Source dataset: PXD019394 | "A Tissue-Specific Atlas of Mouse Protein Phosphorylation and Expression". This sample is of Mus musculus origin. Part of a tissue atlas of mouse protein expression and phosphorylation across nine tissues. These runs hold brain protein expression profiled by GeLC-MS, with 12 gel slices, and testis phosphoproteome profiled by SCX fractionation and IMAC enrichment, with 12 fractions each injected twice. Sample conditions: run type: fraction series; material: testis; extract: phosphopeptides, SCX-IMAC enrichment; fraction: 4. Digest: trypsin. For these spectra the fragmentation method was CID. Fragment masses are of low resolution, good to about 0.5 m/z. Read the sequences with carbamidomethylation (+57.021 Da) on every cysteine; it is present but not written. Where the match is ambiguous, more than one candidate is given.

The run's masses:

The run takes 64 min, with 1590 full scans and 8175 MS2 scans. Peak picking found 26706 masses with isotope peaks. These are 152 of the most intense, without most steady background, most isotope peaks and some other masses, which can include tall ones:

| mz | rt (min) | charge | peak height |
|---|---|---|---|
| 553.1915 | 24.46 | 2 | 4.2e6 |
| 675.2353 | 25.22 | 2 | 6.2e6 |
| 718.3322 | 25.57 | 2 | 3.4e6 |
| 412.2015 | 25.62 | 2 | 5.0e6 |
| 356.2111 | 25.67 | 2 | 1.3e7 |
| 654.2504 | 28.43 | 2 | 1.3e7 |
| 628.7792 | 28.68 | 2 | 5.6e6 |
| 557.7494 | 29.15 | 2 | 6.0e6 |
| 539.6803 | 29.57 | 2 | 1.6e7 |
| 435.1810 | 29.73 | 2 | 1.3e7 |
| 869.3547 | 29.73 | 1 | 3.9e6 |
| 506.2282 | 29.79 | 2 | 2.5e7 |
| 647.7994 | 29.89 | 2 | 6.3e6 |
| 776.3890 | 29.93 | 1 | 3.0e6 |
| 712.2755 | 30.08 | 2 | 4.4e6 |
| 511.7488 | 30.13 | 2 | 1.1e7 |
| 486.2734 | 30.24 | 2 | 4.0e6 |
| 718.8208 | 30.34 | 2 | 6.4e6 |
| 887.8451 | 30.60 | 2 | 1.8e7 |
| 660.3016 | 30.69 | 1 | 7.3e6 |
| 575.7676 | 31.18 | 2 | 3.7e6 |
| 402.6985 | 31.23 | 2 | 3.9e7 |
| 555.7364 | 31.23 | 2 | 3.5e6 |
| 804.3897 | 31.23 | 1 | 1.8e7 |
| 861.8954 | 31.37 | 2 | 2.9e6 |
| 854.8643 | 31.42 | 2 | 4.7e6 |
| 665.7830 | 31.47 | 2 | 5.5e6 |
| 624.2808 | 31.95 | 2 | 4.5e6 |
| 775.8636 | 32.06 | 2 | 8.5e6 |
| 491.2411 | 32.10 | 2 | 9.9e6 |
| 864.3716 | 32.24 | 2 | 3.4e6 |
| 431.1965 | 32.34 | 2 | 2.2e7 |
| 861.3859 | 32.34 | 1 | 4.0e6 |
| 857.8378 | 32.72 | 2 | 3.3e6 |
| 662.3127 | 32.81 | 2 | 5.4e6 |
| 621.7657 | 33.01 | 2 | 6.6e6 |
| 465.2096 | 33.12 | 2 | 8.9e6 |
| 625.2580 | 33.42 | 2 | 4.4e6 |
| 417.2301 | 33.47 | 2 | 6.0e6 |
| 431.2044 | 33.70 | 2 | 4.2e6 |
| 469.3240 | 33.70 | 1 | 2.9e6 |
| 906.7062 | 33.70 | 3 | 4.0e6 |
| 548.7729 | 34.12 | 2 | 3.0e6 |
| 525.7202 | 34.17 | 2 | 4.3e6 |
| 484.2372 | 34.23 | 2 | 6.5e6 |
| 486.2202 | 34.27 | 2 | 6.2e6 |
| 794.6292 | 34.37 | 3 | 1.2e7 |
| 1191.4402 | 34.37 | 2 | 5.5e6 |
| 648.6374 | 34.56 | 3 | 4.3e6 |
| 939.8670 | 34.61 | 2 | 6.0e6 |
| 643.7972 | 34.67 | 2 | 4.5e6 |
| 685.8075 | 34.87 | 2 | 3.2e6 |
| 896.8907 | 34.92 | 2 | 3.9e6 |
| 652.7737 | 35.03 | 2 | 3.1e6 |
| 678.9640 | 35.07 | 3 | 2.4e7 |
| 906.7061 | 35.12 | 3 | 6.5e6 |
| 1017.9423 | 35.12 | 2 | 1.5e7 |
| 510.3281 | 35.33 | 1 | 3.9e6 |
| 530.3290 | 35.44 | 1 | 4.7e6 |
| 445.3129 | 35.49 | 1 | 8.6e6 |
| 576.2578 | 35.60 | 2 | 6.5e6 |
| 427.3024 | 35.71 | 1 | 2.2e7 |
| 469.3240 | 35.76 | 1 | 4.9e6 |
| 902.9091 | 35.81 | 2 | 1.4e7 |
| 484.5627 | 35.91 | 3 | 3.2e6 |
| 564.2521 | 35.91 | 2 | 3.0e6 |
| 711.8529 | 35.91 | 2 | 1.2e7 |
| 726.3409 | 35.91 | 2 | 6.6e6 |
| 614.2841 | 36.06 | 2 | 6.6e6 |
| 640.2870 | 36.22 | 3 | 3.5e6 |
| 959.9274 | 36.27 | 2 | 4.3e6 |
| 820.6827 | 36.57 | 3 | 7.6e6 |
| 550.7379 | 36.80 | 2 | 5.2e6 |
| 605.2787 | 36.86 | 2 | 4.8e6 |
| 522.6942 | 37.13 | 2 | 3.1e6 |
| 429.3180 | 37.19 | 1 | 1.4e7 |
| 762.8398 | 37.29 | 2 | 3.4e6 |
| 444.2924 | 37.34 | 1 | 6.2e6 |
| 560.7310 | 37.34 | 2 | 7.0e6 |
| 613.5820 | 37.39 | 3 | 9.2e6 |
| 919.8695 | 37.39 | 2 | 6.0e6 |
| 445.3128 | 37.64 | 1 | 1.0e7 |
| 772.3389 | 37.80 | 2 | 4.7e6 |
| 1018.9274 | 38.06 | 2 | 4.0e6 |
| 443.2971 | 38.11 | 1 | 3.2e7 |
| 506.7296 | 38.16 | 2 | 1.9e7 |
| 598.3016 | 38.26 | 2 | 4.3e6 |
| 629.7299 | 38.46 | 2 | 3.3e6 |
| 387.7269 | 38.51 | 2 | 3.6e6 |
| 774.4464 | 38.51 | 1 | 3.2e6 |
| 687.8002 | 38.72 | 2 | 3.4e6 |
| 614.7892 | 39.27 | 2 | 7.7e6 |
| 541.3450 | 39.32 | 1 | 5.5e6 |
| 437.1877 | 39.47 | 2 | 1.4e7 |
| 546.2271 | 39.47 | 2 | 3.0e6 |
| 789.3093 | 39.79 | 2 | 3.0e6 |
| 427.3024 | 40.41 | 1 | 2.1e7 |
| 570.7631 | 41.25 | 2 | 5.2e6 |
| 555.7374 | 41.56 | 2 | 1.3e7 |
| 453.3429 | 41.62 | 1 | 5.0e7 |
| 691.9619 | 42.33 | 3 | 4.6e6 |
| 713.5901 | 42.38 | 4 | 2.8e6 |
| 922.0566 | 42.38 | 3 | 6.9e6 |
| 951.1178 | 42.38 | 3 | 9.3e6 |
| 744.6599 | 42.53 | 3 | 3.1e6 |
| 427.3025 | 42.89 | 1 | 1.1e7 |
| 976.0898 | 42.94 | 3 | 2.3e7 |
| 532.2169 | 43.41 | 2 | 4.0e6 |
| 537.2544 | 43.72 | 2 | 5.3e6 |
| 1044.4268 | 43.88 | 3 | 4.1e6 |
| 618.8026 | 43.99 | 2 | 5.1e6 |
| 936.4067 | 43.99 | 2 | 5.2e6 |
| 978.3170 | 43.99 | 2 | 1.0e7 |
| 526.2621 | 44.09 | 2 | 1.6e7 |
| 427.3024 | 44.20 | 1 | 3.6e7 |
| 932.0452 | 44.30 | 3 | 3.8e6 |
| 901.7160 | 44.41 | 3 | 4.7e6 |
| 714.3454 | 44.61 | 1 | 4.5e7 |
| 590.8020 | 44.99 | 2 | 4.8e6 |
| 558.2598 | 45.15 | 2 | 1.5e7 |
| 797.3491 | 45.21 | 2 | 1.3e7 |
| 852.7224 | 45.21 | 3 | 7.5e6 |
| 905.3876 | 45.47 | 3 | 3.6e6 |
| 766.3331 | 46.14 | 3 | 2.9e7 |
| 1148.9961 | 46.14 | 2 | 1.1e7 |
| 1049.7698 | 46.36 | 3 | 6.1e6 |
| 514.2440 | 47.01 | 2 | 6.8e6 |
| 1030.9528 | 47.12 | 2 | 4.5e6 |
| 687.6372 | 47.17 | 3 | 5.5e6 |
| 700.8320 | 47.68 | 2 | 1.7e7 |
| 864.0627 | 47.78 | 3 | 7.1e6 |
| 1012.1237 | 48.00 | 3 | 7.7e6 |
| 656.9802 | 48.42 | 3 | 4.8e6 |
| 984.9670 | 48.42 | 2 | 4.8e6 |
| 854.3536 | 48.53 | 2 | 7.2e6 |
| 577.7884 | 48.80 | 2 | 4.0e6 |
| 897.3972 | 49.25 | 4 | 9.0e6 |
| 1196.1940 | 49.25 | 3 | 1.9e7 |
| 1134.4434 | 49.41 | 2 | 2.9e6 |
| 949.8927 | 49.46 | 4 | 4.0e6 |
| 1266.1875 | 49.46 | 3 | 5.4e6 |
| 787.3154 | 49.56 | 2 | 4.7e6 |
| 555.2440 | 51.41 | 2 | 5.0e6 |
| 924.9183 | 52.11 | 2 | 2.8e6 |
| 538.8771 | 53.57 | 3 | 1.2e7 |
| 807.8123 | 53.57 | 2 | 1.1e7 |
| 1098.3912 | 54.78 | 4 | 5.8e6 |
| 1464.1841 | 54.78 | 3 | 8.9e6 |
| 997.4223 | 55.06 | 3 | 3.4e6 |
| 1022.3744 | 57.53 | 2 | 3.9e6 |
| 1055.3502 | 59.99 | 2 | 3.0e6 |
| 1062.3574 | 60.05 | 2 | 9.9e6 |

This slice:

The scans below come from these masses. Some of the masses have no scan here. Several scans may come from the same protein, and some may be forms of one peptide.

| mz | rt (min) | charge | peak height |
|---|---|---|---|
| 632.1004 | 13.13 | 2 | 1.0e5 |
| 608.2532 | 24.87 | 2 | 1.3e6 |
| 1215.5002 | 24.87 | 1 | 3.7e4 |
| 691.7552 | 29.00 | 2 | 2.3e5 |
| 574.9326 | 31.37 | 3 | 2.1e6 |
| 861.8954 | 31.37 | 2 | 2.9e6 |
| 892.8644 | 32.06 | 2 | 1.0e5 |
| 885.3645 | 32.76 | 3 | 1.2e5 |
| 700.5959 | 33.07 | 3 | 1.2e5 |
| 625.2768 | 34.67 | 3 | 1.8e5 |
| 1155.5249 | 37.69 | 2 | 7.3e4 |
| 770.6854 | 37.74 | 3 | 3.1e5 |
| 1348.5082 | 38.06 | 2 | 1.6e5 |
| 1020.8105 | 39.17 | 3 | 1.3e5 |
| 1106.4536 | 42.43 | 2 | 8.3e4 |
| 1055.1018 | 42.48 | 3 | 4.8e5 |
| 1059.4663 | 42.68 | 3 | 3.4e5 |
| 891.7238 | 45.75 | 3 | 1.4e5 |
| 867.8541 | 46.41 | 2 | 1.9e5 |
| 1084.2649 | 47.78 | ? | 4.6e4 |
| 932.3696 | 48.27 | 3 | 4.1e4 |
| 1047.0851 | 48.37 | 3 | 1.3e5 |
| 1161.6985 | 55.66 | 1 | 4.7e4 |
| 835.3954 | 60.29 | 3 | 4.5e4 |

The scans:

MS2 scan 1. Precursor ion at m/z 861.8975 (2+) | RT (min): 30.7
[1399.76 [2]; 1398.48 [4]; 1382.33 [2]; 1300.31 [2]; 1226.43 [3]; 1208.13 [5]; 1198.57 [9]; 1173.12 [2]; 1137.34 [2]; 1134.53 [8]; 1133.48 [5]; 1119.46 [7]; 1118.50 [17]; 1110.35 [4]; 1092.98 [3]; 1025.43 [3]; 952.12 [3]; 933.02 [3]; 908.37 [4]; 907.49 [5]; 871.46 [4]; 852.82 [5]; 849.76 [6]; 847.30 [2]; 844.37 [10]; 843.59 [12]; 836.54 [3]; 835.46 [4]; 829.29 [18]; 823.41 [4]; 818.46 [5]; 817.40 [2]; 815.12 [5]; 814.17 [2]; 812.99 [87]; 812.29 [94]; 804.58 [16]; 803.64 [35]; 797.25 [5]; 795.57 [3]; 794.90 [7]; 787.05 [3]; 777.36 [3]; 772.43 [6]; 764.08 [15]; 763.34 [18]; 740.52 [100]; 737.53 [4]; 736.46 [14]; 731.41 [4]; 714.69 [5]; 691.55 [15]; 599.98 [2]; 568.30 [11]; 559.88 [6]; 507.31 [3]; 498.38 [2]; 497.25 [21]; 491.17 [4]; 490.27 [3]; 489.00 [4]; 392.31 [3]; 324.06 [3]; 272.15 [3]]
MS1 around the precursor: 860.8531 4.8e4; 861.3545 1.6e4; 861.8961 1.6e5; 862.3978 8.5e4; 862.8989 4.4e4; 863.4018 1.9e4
Leading candidate: ENPPS[+79.9663]PPTSPAAPQPR 0.90
Matched peaks: 272.15: y2, 324.06: b3-17, 497.25: y4, 498.38: y4 M+1, 507.31: b5-98, 559.88: y11^2, 568.30: y5, 691.55: y14-98^2, 736.46: y7, 737.53: y7 M+1, 740.52: y14^2, 812.99: prec-98^2, 823.41: y8, 852.82: prec-18^2, 907.49: y9-17, 1118.50: y11, 1119.46: y11 M+1, 1137.34: b11-18, 1198.57: a12, 1226.43: b12

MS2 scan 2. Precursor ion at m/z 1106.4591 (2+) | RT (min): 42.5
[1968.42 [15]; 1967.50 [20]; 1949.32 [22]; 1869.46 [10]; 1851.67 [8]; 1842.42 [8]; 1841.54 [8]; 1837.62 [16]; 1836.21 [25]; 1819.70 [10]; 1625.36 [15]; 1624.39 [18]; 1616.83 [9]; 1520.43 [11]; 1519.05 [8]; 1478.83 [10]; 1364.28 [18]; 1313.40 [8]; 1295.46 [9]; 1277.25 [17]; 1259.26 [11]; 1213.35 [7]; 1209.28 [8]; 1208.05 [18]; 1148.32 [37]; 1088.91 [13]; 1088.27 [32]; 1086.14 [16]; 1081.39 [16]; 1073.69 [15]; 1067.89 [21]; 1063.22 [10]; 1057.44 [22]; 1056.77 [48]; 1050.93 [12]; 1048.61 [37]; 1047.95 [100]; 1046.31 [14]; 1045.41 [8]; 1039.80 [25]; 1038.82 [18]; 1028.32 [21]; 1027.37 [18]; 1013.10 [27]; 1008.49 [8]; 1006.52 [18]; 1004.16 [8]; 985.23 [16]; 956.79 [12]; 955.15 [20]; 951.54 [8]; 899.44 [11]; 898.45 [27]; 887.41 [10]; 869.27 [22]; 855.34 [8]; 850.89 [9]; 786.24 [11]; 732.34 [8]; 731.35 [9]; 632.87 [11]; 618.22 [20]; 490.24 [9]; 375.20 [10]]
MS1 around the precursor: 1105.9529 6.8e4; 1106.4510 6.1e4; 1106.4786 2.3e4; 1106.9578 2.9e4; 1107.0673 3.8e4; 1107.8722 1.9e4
Leading candidate: SVASNQSEMEYSS[+79.9663]LQDMPK selected as M+1 0.95
Matched peaks: 375.20: y3, 490.24: y4, 618.22: y5, 731.35: y6, 786.24: b8-17, 887.41: y8-98, 985.23: y8, 1046.31: b10-17, 1056.77: prec-98^2, 1063.22: b10, 1148.32: y9, 1259.26: y10-18, 1277.25: y10, 1295.46: b12-18, 1313.40: b12, 1520.43: y12-17, 1624.39: y13, 1625.36: y13 M+1, 1869.46: b17-98, 1967.50: b17, 1968.42: b17 M+1

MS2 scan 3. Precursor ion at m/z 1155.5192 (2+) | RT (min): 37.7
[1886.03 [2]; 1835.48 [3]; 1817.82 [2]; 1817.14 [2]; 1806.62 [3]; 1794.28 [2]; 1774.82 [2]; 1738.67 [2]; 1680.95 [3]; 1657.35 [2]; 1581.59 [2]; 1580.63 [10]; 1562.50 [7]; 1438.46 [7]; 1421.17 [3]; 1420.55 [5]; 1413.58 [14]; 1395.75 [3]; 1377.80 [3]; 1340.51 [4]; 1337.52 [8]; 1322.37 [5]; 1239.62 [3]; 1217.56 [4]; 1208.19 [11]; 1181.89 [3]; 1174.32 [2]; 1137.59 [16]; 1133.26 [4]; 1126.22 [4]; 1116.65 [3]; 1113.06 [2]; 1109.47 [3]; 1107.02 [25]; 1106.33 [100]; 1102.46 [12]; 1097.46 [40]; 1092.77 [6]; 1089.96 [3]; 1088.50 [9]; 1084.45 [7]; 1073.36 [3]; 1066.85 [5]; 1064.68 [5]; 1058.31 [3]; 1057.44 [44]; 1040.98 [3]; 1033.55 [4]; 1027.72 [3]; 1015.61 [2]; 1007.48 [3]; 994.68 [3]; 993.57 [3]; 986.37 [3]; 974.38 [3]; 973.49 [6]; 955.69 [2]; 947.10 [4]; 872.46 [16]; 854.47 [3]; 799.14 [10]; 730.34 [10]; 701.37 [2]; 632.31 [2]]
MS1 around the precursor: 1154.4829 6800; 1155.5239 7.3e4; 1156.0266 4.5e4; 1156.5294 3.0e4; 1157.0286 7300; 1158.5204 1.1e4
Leading candidate: LHS[+79.9663]AQLS[+79.9663]PVDETPATQSQLK 0.99
Matched peaks: 632.31: b6-98, 730.34: b6, 799.14: b7-98, 872.46: y8, 947.10: y17^2, 973.49: y9, 974.38: y9 M+1, 1033.55: b19-98^2, 1084.45: y10-18, 1102.46: y10, 1106.33: prec-98^2, 1208.19: b10, 1217.56: y11, 1239.62: b11-98, 1337.52: b11, 1340.51: b12-98, 1395.75: y13-18, 1413.58: y13, 1420.55: b12-18, 1438.46: b12, 1562.50: y14-18, 1580.63: y14, 1581.59: y14 M+1, 1835.48: b16

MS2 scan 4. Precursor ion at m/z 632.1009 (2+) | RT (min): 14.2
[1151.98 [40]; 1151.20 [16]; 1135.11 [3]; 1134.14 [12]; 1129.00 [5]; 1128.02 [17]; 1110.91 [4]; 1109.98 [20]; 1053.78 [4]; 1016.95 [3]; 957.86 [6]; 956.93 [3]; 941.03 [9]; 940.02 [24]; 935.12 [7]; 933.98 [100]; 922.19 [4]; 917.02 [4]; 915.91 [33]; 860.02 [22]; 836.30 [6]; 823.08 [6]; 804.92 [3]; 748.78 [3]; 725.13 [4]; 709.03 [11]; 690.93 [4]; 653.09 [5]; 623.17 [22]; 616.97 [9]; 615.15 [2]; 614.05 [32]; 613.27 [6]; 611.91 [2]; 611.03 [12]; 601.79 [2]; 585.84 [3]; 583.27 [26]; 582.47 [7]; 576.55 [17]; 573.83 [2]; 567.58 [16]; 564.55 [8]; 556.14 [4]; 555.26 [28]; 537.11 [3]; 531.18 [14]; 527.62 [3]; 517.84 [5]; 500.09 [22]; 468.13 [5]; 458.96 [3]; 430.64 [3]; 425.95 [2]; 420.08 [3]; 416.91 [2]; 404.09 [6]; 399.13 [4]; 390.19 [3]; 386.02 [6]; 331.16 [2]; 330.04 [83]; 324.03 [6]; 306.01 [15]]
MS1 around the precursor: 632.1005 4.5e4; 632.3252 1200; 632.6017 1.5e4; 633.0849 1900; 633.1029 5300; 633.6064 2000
Leading candidate: none found

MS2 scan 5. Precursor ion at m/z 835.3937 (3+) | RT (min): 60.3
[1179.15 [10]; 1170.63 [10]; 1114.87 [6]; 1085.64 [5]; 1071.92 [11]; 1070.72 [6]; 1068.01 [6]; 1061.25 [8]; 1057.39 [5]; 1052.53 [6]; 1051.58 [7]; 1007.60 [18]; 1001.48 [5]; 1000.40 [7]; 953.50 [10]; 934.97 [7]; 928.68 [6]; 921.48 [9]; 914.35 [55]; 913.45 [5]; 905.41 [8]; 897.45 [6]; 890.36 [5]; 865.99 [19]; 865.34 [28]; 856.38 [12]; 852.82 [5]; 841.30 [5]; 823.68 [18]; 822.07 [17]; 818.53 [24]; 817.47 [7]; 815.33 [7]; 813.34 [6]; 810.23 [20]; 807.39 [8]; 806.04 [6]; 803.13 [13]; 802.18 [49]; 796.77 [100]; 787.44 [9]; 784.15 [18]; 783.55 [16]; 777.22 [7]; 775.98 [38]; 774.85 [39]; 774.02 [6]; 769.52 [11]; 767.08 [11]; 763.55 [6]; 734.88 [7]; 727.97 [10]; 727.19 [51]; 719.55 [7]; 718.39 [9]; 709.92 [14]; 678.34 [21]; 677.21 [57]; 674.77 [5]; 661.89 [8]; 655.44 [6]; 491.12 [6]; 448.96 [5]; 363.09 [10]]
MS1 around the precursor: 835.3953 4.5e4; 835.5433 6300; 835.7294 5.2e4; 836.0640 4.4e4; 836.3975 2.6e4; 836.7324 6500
Leading candidate: LALLIHNDS[+79.9663]LTS[+79.9663]LIYGEQSEK 0.70 or LALLIHNDS[+79.9663]LT[+79.9663]SLIYGEQSEK 0.20 or LALLIHNDSLT[+79.9663]S[+79.9663]LIYGEQSEK 0.05
The peaks do not settle the modification site.
Matched peaks under the best match: 363.09: y3, 677.21: y6, 678.34: y6 M+1, 727.19: b13-98^2, 784.15: b14-98^2, 856.38: y14-18^2, 865.34: y14^2 or b15-98^2, 914.35: b15^2, 953.50: y8, 1007.60: b17^2, 1057.39: b9, 1071.92: b18^2, 1170.63: b10

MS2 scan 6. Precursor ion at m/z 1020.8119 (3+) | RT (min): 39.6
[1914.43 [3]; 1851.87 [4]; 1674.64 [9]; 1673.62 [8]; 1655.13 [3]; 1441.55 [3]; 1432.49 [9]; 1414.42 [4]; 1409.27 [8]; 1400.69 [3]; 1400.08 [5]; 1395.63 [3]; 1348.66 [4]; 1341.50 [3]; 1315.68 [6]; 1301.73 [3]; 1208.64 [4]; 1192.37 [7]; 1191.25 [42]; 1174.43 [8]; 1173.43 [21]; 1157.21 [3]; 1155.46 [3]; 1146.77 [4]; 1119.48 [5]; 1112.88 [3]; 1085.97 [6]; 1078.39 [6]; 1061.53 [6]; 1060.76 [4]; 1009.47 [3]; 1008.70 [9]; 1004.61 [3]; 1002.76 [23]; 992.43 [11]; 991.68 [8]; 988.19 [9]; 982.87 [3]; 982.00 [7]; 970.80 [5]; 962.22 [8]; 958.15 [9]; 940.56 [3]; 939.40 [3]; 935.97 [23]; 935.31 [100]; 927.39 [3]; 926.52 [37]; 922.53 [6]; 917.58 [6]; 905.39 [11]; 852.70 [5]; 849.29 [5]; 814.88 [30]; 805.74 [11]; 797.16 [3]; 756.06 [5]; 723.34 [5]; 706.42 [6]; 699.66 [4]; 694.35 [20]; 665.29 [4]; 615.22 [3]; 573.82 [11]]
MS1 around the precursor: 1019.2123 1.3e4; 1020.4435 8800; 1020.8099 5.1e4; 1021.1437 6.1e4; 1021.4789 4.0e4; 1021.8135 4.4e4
Leading candidate: TNLTSQSSATSLPGSPGSPGSPGSPGS[+79.9663]PGSVPK 0.75 or TNLTSQSSATSLPGSPGSPGSPGSPGSPGS[+79.9663]VPK 0.15 or something unlisted 0.10
The peaks do not settle the modification site.
Matched peaks under the best match: 573.82: y12^2, 694.35: y15^2, 805.74: y18-18^2, 814.88: y18^2, 905.39: y9, 926.52: y21-18^2, 935.31: y21^2, 958.15: b21^2, 988.19: prec-98^3, 992.43: y10, 1085.97: y24^2, 1155.46: b26^2, 1173.43: b12-18, 1191.25: b12, 1208.64: y27^2, 1400.08: b31-18^2, 1409.27: b31^2, 1432.49: b15, 1673.62: b18, 1674.64: y20-98

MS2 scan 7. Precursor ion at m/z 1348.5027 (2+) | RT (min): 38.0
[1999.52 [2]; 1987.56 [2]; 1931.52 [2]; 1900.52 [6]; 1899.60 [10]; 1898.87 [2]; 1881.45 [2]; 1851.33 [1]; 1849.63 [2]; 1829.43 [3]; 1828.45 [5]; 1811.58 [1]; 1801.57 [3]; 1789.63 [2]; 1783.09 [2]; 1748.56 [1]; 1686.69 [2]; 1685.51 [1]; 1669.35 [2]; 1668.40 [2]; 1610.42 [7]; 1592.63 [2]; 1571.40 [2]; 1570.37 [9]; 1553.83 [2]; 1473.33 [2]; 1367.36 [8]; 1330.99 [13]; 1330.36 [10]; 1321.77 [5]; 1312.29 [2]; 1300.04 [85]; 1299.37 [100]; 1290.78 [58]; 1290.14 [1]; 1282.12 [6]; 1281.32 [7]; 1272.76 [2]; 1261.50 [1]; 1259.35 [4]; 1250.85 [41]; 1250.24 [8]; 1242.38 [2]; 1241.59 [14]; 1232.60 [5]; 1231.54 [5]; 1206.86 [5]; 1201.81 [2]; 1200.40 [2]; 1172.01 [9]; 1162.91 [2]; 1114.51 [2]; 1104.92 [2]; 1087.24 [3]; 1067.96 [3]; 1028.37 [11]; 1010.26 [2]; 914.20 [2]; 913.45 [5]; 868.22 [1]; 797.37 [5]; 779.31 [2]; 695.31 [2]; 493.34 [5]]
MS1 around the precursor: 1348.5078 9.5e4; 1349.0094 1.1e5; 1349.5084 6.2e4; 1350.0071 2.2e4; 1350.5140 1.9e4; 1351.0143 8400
Leading candidate: S[+79.9663]VSKESVASMGADS[+79.9663]GDDFASDGSSSR 0.55 or SVS[+79.9663]KESVASMGADS[+79.9663]GDDFASDGSSSR 0.35 or SVSKES[+79.9663]VASMGADS[+79.9663]GDDFASDGSSSR 0.05
The peaks do not settle the modification site.
Matched peaks under the best match: 493.34: y5, 695.31: y7, 797.37: b7, 913.45: y9, 1010.26: y10-18, 1028.37: y10, 1172.01: y23^2, 1200.40: y12, 1231.54: b13-98, 1299.37: prec-98^2, 1367.36: y13, 1570.37: b16-98, 1571.40: b16-98 M+1, 1610.42: y16, 1685.51: b17-98, 1801.57: y19-98, 1828.45: y18, 1829.43: y18 M+1, 1881.45: y19-18, 1899.60: y19

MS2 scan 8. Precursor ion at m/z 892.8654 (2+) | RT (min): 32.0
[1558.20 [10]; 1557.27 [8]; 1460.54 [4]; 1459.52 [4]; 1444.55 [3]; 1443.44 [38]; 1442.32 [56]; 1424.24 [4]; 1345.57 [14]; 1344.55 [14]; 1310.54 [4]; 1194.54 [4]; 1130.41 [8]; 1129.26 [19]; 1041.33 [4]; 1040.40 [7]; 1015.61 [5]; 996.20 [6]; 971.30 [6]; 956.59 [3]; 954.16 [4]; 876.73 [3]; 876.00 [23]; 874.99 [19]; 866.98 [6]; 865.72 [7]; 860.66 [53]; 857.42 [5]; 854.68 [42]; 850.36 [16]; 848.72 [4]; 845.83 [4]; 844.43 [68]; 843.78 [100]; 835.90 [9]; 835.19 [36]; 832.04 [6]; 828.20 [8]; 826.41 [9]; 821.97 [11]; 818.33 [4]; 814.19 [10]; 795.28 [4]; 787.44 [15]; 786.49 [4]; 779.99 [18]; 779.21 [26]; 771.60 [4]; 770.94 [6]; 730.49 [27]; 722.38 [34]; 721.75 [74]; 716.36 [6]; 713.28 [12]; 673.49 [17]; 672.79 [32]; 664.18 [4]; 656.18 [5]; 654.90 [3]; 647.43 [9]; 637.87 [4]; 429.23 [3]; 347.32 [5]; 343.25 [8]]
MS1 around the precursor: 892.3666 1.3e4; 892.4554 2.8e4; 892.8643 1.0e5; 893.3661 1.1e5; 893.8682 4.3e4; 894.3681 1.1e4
Leading candidate: NLDPSEDEAS[+79.9663]GNESIK 0.85 or NLDPSEDEASGNES[+79.9663]IK 0.15
The peaks do not settle the modification site.
Matched peaks under the best match: 343.25: b3, 347.32: y3, 647.43: y6, 656.18: b6, 672.79: y13-98^2, 673.49: y12^2, 716.36: y7-98, 721.75: y13^2, 730.49: y14-98^2, 779.21: y14^2, 787.44: y8-98, 814.19: y7, 835.90: y15^2, 843.78: prec-98^2, 954.16: b9-17, 971.30: b9, 996.20: y9-18, 1040.40: b10-98, 1041.33: b10-98 M+1, 1129.26: y10, 1130.41: y10 M+1, 1344.55: y13-98, 1345.57: y12, 1442.32: y13, 1443.44: y13 M+1, 1459.52: y14-98, 1557.27: y14

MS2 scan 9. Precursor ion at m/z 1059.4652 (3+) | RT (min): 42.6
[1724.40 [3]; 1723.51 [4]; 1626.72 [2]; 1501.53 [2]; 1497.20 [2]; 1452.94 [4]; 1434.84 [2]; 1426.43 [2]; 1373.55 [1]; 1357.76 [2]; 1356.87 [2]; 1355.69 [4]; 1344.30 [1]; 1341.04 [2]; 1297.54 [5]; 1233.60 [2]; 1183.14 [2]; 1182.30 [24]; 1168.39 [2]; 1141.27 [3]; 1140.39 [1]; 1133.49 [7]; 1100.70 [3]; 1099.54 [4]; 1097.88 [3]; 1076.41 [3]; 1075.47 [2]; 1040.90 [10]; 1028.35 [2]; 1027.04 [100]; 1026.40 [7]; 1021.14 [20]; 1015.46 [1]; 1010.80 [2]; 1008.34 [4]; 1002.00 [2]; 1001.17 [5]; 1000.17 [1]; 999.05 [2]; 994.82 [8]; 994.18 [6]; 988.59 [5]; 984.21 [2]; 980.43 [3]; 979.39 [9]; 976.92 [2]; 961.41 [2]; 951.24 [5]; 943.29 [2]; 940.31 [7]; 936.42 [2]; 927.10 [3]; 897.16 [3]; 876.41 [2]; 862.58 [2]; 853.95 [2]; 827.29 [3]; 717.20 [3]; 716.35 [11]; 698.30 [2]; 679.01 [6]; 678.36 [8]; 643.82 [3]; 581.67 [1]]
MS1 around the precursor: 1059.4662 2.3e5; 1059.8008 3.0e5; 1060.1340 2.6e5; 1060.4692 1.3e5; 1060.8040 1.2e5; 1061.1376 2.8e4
Leading candidate: [+42.0106]-AADVSVTHRPPLS[+79.9663]PEAEAEAET[+79.9663]PETVDR 0.90
Matched peaks: 643.82: b12^2, 678.36: b13-98^2, 698.30: y6-18, 716.35: y6, 717.20: y6 M+1, 827.29: b16-98^2, 862.58: y15^2, 979.39: b9, 980.43: b9 M+1, 1008.34: y8-18, 1026.40: y8, 1027.04: prec-98^3, 1040.90: b19^2, 1099.54: y19^2, 1182.30: b22-98^2, 1297.54: y11, 1355.69: b13-98, 1356.87: b13-98 M+1, 1501.53: b27^2, 1626.72: y14, 1723.51: y15, 1724.40: y15 M+1

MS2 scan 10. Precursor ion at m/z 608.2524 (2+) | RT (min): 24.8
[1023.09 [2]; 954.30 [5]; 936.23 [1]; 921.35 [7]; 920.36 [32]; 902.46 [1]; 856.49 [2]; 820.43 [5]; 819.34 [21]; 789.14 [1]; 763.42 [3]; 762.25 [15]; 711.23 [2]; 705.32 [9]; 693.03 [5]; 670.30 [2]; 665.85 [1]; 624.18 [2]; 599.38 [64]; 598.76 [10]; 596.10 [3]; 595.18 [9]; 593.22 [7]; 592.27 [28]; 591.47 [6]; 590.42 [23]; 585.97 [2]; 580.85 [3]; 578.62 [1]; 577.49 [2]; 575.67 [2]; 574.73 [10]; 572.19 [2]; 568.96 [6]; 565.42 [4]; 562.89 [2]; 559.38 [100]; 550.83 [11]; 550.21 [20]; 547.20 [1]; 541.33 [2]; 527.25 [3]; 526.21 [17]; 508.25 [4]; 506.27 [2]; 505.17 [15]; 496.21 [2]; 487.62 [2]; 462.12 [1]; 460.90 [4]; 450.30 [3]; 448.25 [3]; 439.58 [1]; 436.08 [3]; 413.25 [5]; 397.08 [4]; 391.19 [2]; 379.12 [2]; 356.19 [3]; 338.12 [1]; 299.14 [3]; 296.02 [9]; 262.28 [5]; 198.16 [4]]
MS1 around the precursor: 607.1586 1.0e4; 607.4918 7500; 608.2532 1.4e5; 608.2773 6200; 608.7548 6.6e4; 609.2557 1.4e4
Leading candidate: S[+79.9663]GATGGLSGGESR 0.99
Matched peaks: 198.16: b3-98, 296.02: b3, 299.14: b4-98, 356.19: b5-98, 391.19: y3, 397.08: b4, 413.25: b6-98, 436.08: b5-18, 448.25: y4, 505.17: y5, 506.27: y5 M+1, 526.21: b7-98, 527.25: b7-98 M+1, 559.38: prec-98^2, 592.27: y6, 593.22: y6 M+1, 599.38: prec-18^2, 624.18: b7, 670.30: b9-98, 705.32: y7, 711.23: b8, 762.25: y8, 763.42: y8 M+1, 819.34: y9, 820.43: y9 M+1, 920.36: y10, 921.35: y10 M+1, 954.30: b11

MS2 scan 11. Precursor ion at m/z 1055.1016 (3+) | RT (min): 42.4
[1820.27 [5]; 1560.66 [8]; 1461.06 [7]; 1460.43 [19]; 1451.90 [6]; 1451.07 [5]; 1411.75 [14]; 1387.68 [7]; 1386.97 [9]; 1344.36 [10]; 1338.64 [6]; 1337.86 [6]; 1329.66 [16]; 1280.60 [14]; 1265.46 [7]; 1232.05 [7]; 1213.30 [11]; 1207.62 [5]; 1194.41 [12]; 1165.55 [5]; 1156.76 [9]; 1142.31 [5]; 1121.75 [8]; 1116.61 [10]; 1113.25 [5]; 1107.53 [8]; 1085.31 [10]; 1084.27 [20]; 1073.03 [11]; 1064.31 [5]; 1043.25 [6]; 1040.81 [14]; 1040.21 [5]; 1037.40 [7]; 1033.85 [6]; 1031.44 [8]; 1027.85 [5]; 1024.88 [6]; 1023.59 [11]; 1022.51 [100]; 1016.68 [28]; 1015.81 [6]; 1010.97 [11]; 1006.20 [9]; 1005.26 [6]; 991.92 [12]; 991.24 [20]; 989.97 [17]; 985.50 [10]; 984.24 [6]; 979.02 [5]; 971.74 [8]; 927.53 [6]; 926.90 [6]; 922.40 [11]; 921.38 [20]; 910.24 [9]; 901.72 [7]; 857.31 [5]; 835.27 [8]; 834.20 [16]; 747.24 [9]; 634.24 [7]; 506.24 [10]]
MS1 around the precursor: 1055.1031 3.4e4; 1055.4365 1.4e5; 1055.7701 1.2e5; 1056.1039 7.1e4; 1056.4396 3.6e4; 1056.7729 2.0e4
Leading candidate: LEETEVRS[+79.9663]VAS[+79.9663]NQSEMEYSSLQDM[+15.9949]PK 0.55 or LEETEVRSVAS[+79.9663]NQS[+79.9663]EMEYSSLQDM[+15.9949]PK 0.15 or LEETEVRS[+79.9663]VASNQS[+79.9663]EMEYSSLQDM[+15.9949]PK 0.10 or LEET[+79.9663]EVRSVAS[+79.9663]NQSEMEYSSLQDM[+15.9949]PK 0.10
The peaks do not settle the modification site.
Matched peaks under the best match: 506.24: y4, 634.24: y5, 747.24: y6, 834.20: y7, 835.27: y7 M+1, 857.31: b7, 910.24: b15^2, 921.38: y8, 922.40: y8 M+1, 926.90: b16-98^2, 971.74: y17-98^2, 985.50: y16^2, 991.24: b17-98^2, 1006.20: b8-18, 1022.51: prec-98^3, 1031.44: b17-18^2, 1040.81: b17^2, 1073.03: b18-98^2, 1084.27: y9, 1085.31: y9 M+1, 1116.61: b19-98^2, 1121.75: b18^2, 1156.76: b19-17^2 or b19-18^2, 1165.55: b19^2, 1194.41: b10, 1213.30: y10, 1232.05: y20^2, 1265.46: b21^2, 1280.60: b22-98^2, 1329.66: b22^2, 1337.86: b23-98^2, 1344.36: y11, 1386.97: b23^2, 1411.75: b24-98^2 or y24-98^2, 1460.43: b24^2 or b25-98^2, 1560.66: y13

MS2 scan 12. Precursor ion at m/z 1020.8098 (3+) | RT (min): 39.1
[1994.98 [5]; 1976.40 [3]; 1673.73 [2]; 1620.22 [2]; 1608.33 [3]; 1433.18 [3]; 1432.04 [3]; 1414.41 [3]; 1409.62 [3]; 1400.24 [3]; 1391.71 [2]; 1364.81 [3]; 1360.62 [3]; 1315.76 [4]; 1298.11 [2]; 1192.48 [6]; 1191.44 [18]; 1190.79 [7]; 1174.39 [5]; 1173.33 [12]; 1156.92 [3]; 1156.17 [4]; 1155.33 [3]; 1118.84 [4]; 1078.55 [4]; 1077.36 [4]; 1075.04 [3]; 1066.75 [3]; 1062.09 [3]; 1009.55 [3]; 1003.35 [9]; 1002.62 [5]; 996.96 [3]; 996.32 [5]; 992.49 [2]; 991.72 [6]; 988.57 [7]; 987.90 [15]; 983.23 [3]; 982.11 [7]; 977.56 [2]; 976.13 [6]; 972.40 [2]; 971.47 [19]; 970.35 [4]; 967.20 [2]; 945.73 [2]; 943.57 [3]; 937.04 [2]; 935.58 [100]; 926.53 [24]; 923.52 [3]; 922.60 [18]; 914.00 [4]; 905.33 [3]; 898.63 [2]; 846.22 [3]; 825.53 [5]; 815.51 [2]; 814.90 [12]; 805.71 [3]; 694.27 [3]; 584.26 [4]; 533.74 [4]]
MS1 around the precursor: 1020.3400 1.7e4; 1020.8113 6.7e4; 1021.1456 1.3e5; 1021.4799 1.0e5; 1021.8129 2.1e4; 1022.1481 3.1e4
Leading candidate: TNLTSQSSATSLPGSPGSPGS[+79.9663]PGSPGSPGSVPK 0.75 or TNLTSQSSATSLPGSPGS[+79.9663]PGSPGSPGSPGSVPK 0.05 or something unlisted 0.20
The peaks do not settle the modification site.
Matched peaks under the best match: 814.90: y18^2, 825.53: y9, 926.53: y21-18^2, 935.58: y21^2, 991.72: b10, 1066.75: y12, 1075.04: b23^2, 1191.44: b12, 1192.48: b12 M+1, 1400.24: b31-18^2, 1673.73: b18, 1994.98: b21

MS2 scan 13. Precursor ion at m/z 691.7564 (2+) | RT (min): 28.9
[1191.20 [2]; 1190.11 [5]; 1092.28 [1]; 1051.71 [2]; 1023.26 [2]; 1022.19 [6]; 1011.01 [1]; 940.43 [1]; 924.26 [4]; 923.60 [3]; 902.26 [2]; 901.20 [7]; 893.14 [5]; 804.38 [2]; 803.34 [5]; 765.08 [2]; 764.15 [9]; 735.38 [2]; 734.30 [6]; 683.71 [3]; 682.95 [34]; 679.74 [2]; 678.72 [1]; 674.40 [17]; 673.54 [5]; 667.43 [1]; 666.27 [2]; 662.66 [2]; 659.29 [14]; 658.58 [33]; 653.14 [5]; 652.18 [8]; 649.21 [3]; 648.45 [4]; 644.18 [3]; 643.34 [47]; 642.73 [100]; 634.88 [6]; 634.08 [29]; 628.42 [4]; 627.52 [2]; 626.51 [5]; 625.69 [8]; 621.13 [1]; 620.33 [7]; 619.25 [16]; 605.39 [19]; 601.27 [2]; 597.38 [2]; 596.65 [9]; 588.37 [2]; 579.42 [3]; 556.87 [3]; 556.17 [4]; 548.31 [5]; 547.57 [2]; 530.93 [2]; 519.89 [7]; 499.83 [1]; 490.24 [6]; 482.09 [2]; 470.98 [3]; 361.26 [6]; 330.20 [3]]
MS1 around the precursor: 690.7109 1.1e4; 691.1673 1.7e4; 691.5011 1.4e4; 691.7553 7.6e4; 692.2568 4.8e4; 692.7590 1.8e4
Leading candidate: [+42.0106]-MNGHS[+79.9663]DEESVR 0.99
Matched peaks: 361.26: y3, 482.09: b4, 490.24: y4, 548.31: y9^2, 601.27: y5-18, 605.39: y10^2, 619.25: y5, 620.33: y5 M+1, 642.73: prec-98^2, 666.27: b6-98, 682.95: prec-18^2, 734.30: y6, 735.38: y6 M+1, 764.15: b6, 765.08: b6 M+1, 803.34: y7-98, 804.38: y7-98 M+1, 893.14: b7, 901.20: y7, 902.26: y7 M+1, 924.26: b8-98, 940.43: y8-98, 1022.19: b8, 1023.26: b8 M+1, 1092.28: b9-17

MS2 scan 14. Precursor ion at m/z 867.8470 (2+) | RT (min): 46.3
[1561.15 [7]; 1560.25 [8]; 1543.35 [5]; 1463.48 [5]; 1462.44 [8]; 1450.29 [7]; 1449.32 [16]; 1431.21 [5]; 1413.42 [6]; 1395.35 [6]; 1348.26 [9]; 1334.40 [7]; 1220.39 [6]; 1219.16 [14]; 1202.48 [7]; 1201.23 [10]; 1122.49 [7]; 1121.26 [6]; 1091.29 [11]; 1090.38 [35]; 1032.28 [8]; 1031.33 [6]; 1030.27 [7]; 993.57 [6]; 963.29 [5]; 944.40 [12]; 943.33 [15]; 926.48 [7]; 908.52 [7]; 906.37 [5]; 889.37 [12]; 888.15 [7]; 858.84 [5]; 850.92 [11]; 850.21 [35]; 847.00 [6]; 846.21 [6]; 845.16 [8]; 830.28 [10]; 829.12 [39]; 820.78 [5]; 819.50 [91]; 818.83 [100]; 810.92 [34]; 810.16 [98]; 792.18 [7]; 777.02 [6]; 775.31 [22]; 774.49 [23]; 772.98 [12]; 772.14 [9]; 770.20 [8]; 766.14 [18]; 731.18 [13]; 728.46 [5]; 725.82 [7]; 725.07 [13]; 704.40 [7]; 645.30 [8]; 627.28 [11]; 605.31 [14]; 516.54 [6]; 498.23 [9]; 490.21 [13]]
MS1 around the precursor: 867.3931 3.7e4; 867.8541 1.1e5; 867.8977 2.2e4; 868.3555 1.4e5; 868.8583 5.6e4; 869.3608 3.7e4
Leading candidate: SVVTEEFNGS[+79.9663]DWER 0.90
Matched peaks: 490.21: y3, 498.23: b5-18, 605.31: y4, 627.28: b6-18, 645.30: b6, 731.18: y6-98, 772.14: y5, 774.49: b7-18, 792.18: b7, 818.83: prec-98^2, 829.12: y6, 830.28: y6 M+1, 845.16: y7-98, 858.84: prec-18^2, 889.37: b8-17, 906.37: b8, 943.33: y7, 944.40: y7 M+1, 963.29: b9, 1032.28: b10-98, 1090.38: y8, 1091.29: y8 M+1, 1121.26: y9-98, 1219.16: y9, 1348.26: y10, 1413.42: b12-18, 1449.32: y11, 1450.29: y11 M+1, 1462.44: b13-98, 1463.48: b13-98 M+1

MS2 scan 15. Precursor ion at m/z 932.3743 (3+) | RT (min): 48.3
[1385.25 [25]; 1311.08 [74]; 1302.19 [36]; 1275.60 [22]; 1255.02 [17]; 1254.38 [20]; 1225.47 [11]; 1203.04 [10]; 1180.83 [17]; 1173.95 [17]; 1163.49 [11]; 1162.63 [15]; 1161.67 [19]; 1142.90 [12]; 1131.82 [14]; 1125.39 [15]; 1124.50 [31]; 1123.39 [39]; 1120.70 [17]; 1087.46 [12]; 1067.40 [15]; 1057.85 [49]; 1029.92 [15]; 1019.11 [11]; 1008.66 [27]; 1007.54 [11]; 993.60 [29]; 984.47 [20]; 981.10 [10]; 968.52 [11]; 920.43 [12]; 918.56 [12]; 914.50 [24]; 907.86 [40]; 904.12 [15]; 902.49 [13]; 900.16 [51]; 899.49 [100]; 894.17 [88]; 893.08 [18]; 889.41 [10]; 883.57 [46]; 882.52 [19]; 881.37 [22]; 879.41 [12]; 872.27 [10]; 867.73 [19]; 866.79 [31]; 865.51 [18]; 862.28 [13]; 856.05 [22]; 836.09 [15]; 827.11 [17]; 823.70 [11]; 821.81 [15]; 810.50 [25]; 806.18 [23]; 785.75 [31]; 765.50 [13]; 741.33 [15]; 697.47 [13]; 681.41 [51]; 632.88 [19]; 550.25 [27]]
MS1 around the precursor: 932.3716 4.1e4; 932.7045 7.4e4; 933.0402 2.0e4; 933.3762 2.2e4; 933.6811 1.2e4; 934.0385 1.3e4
Leading candidate: VQEAQDSDS[+79.9663]DTEGGATGGEAEMDFLR 0.40 or VQEAQDSDSDT[+79.9663]EGGATGGEAEMDFLR 0.25 or VQEAQDS[+79.9663]DSDTEGGATGGEAEMDFLR 0.20
The peaks do not settle the modification site.
Matched peaks under the best match: 550.25: y4, 681.41: y5, 741.33: b7-17 or b14-18^2, 785.75: b15^2, 810.50: y6, 881.37: y7, 899.49: prec-98^3, 984.47: b20-18^2, 993.60: b20^2, 1057.85: b21^2, 1067.40: y9, 1120.70: y21^2, 1123.39: b22^2, 1131.82: b23-98^2, 1180.83: b23^2, 1225.47: y11, 1254.38: b24^2, 1302.19: b25-18^2, 1311.08: b25^2, 1385.25: b12

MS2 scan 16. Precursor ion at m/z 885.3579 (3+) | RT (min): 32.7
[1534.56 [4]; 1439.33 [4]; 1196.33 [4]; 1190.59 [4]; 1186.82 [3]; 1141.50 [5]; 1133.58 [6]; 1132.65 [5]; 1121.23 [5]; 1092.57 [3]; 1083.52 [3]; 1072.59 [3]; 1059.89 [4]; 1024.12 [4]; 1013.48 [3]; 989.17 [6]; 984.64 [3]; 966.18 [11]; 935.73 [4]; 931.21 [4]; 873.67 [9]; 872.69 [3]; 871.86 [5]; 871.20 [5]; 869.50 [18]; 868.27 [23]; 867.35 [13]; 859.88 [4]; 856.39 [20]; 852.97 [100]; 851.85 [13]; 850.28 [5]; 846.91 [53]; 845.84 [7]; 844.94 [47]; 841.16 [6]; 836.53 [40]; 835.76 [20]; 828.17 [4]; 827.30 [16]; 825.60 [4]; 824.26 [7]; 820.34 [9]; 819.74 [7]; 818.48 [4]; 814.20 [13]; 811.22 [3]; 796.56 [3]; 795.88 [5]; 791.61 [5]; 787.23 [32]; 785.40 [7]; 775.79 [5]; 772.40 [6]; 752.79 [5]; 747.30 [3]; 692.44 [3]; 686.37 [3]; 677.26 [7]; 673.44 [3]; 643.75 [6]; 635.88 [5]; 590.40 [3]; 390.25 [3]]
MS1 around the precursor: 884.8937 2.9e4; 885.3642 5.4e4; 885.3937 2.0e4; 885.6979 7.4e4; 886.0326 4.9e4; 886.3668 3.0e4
Leading candidate: IATQSQRT[+79.9663]PPGS[+79.9663]PS[+79.9663]SELSAEDQK 0.25 or IATQSQRT[+79.9663]PPGS[+79.9663]PSS[+79.9663]ELSAEDQK 0.10 or IATQS[+79.9663]QRTPPGS[+79.9663]PS[+79.9663]SELSAEDQK 0.10 or IATQSQRTPPGS[+79.9663]PS[+79.9663]S[+79.9663]ELSAEDQK 0.10 or something unlisted 0.45
The peaks do not settle the modification site.
Matched peaks under the best match: 390.25: y3, 590.40: y5, 635.88: y11^2, 643.75: b12-98^2, 677.26: y6, 692.44: b13-98^2, 747.30: y14-98^2, 772.40: y7-18, 775.79: b14-98^2, 785.40: b7, 787.23: y14-18^2, 795.88: y15-98^2, 835.76: y15-18^2, 844.94: y15^2, 852.97: prec-98^3, 868.27: b15^2, 966.18: b8, 1013.48: y17^2, 1141.50: b21-98^2, 1190.59: b21^2

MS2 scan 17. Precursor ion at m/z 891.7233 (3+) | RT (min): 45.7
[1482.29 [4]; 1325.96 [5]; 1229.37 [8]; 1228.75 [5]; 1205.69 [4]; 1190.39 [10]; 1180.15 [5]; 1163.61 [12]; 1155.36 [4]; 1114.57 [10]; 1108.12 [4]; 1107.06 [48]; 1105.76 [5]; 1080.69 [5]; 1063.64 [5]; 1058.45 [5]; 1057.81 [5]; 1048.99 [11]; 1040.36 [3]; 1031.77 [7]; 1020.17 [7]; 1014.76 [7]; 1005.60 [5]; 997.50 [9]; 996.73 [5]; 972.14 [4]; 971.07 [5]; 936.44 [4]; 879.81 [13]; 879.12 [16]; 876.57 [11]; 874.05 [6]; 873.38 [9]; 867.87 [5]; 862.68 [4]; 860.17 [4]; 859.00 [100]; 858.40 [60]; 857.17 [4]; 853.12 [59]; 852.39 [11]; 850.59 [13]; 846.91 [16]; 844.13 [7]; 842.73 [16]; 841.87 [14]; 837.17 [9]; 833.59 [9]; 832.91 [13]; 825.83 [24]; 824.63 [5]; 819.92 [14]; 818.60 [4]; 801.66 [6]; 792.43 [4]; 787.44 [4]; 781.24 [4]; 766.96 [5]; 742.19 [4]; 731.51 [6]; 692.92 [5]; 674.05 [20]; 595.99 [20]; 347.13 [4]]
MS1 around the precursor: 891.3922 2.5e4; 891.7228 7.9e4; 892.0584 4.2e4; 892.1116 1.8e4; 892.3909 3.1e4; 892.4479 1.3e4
Leading candidate: TNMLSSS[+79.9663]TAS[+79.9663]ADRPSSTGSSLDVLK selected as M+1 0.60 or TNMLSSST[+79.9663]AS[+79.9663]ADRPSSTGSSLDVLK selected as M+1 0.10 or TNMLSS[+79.9663]STAS[+79.9663]ADRPSSTGSSLDVLK selected as M+1 0.10 or TNMLSSS[+79.9663]T[+79.9663]ASADRPSSTGSSLDVLK selected as M+1 0.05
The peaks do not settle the modification site.
Matched peaks under the best match: 347.13: b3, 595.99: y12^2, 674.05: y13^2, 692.92: b13-98^2, 731.51: y14^2, 766.96: y15^2, 818.60: y8, 819.92: y23^3, 833.59: b15^2, 837.17: y17-98^2, 841.87: y16-17^2 or y16-18^2, 850.59: y16^2, 859.00: prec-98^3, 879.12: b17-98^2, 936.44: y18^2, 971.07: y19-98^2, 1014.76: y20-98^2, 1020.17: y19^2, 1063.64: y20^2, 1107.06: y21^2, 1114.57: y22-98^2, 1163.61: y22^2, 1180.15: y23-98^2, 1190.39: y12, 1229.37: y23^2

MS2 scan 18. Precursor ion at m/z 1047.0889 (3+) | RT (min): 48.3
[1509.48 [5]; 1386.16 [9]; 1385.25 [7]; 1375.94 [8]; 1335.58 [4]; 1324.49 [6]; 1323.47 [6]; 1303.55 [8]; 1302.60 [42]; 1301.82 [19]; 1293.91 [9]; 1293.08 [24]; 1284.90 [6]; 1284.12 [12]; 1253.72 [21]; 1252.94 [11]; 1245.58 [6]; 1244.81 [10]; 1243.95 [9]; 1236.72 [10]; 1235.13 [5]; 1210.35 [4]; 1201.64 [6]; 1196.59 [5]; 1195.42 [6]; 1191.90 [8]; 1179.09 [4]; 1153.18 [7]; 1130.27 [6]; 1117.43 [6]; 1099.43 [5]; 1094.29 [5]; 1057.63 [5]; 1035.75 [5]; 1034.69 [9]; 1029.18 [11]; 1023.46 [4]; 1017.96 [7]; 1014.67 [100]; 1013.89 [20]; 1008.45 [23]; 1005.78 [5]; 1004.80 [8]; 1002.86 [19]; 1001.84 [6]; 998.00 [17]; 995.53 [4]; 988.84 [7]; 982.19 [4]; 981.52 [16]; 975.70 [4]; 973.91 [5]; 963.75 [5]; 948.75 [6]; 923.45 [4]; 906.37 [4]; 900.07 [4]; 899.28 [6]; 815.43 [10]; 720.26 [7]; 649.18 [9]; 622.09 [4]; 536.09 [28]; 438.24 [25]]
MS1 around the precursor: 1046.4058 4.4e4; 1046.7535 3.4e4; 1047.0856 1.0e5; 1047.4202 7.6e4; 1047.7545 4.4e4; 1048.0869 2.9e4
Leading candidate: GPCFAS[+79.9663]DTTLHCSDGEGATSTWAIPS[+79.9663]PR selected as M+1 0.45 or GPCFASDT[+79.9663]TLHCSDGEGATSTWAIPS[+79.9663]PR selected as M+1 0.20 or GPCFASDTT[+79.9663]LHCSDGEGATSTWAIPS[+79.9663]PR selected as M+1 0.15 or GPCFASDTTLHCS[+79.9663]DGEGATSTWAIPS[+79.9663]PR selected as M+1 0.10
The peaks do not settle the modification site.
Matched peaks under the best match: 438.24: y4-98, 536.09: y4, 649.18: y5, 720.26: y6, 815.43: b14^2, 906.37: y7, 923.45: b18-98^2, 973.91: b19-98^2, 1004.80: y18^2, 1094.29: y9, 1130.27: b10, 1195.42: y10, 1252.94: b24-98^2, 1293.08: b24-18^2, 1301.82: b24^2 or b25-98^2, 1323.47: y12, 1324.49: y12 M+1, 1385.25: b26-98^2, 1509.48: y14

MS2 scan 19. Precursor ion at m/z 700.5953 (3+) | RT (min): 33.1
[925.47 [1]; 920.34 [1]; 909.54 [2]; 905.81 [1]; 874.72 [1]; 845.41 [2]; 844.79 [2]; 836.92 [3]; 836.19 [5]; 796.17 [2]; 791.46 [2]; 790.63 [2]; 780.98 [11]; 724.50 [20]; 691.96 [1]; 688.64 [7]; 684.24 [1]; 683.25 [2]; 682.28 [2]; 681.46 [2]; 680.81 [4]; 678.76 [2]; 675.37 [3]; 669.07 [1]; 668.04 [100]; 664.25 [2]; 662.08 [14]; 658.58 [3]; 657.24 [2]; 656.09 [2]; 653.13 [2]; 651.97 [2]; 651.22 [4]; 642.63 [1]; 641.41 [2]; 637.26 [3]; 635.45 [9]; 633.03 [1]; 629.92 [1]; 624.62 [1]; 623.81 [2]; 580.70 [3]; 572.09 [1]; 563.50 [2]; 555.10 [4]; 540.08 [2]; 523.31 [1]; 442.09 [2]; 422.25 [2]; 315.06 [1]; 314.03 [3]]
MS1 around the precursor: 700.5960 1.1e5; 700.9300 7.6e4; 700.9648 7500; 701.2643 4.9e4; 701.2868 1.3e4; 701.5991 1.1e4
Leading candidate: S[+79.9663]DEQLSSLDRDS[+79.9663]GQCSR 0.65 or S[+79.9663]DEQLSSLDRDSGQCS[+79.9663]R 0.30
The peaks do not settle the modification site.
Matched peaks under the best match: 314.03: b3-98, 422.25: y3, 555.10: b5-98, 580.70: y9^2, 635.45: b5-18, 637.26: y10^2, 668.04: prec-98^3, 675.37: y12-98^2, 680.81: y11^2, 724.50: y12^2, 780.98: y13^2, 844.79: y14^2, 909.54: y15^2

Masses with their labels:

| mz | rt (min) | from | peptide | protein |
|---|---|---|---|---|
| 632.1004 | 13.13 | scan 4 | unlabelled | - |
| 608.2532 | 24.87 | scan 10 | S[+79.9663]GATGGLSGGESR | Cenpv |
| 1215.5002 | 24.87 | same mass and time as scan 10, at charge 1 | S[+79.9663]GATGGLSGGESR | Cenpv |
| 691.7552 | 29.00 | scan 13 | [+42.0106]-MNGHS[+79.9663]DEESVR | Chd1 |
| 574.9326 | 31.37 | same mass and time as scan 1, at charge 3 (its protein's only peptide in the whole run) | ENPPS[+79.9663]PPTSPAAPQPR | Sfr1 (rests on one peptide) |
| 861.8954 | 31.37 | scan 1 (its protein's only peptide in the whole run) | ENPPS[+79.9663]PPTSPAAPQPR | Sfr1 (rests on one peptide) |
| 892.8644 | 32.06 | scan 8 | NLDPSEDEAS[+79.9663]GNESIK (site uncertain) | Cenpu |
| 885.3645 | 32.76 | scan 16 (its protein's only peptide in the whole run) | IATQSQRT[+79.9663]PPGS[+79.9663]PS[+79.9663]SELSAEDQK (only a guess) | Spice1, if the peptide is right (rests on one peptide) |
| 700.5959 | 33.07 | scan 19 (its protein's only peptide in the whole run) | S[+79.9663]DEQLSSLDRDS[+79.9663]GQCSR (site uncertain) | Rapgef1 (rests on one peptide) |
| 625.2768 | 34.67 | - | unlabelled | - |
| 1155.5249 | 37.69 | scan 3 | LHS[+79.9663]AQLS[+79.9663]PVDETPATQSQLK | Cenpu |
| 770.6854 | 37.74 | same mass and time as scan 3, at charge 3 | LHS[+79.9663]AQLS[+79.9663]PVDETPATQSQLK | Cenpu |
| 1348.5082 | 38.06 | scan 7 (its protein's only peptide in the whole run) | S[+79.9663]VSKESVASMGADS[+79.9663]GDDFASDGSSSR (site uncertain) | Golga1 (rests on one peptide) |
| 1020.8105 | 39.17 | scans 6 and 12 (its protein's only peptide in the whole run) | TNLTSQSSATSLPGSPGSPGS[+79.9663]PGSPGSPGSVPK (site uncertain) | Ppp4r3a (rests on one peptide) |
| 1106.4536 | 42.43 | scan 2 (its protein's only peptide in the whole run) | SVASNQSEMEYSS[+79.9663]LQDMPK selected as M+1 | Ccar2 (rests on one peptide) |
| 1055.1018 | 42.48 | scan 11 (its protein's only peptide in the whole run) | LEETEVRS[+79.9663]VAS[+79.9663]NQSEMEYSSLQDM[+15.9949]PK (site uncertain) | Ccar2 (rests on one peptide) |
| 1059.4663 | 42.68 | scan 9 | [+42.0106]-AADVSVTHRPPLS[+79.9663]PEAEAEAET[+79.9663]PETVDR | Raver1 |
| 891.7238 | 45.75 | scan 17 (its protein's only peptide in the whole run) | TNMLSSS[+79.9663]TAS[+79.9663]ADRPSSTGSSLDVLK selected as M+1 (site uncertain) | Spice1 (rests on one peptide) |
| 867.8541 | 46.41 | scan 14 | SVVTEEFNGS[+79.9663]DWER | Cenpv |
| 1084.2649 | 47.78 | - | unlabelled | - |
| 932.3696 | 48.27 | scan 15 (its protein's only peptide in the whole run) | VQEAQDSDS[+79.9663]DTEGGATGGEAEMDFLR (site uncertain) | Sirt2 (rests on one peptide) |
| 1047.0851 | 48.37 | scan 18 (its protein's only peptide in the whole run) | GPCFAS[+79.9663]DTTLHCSDGEGATSTWAIPS[+79.9663]PR selected as M+1 (site uncertain) | Rgs3 (rests on one peptide) |
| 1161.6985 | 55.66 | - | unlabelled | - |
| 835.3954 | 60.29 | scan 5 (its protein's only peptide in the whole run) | LALLIHNDS[+79.9663]LTS[+79.9663]LIYGEQSEK (site uncertain) | Tmem63c (rests on one peptide) |

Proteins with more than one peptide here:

- Scans 2 and 11: 2 peptides of Cell cycle and apoptosis regulator protein 2 (Ccar2, Q8VDP4). These scans cover residues 667-692 of its 922 residues.
- Scans 3 and 8: 2 peptides of Centromere protein U (Cenpu, Q8C4M7). These scans cover residues 102-117 and 180-199 of its 410 residues.
- Scans 10 and 14: 2 peptides of Centromere protein V (Cenpv, Q9CXS4). These scans cover residues 18-30 and 225-238 of its 252 residues.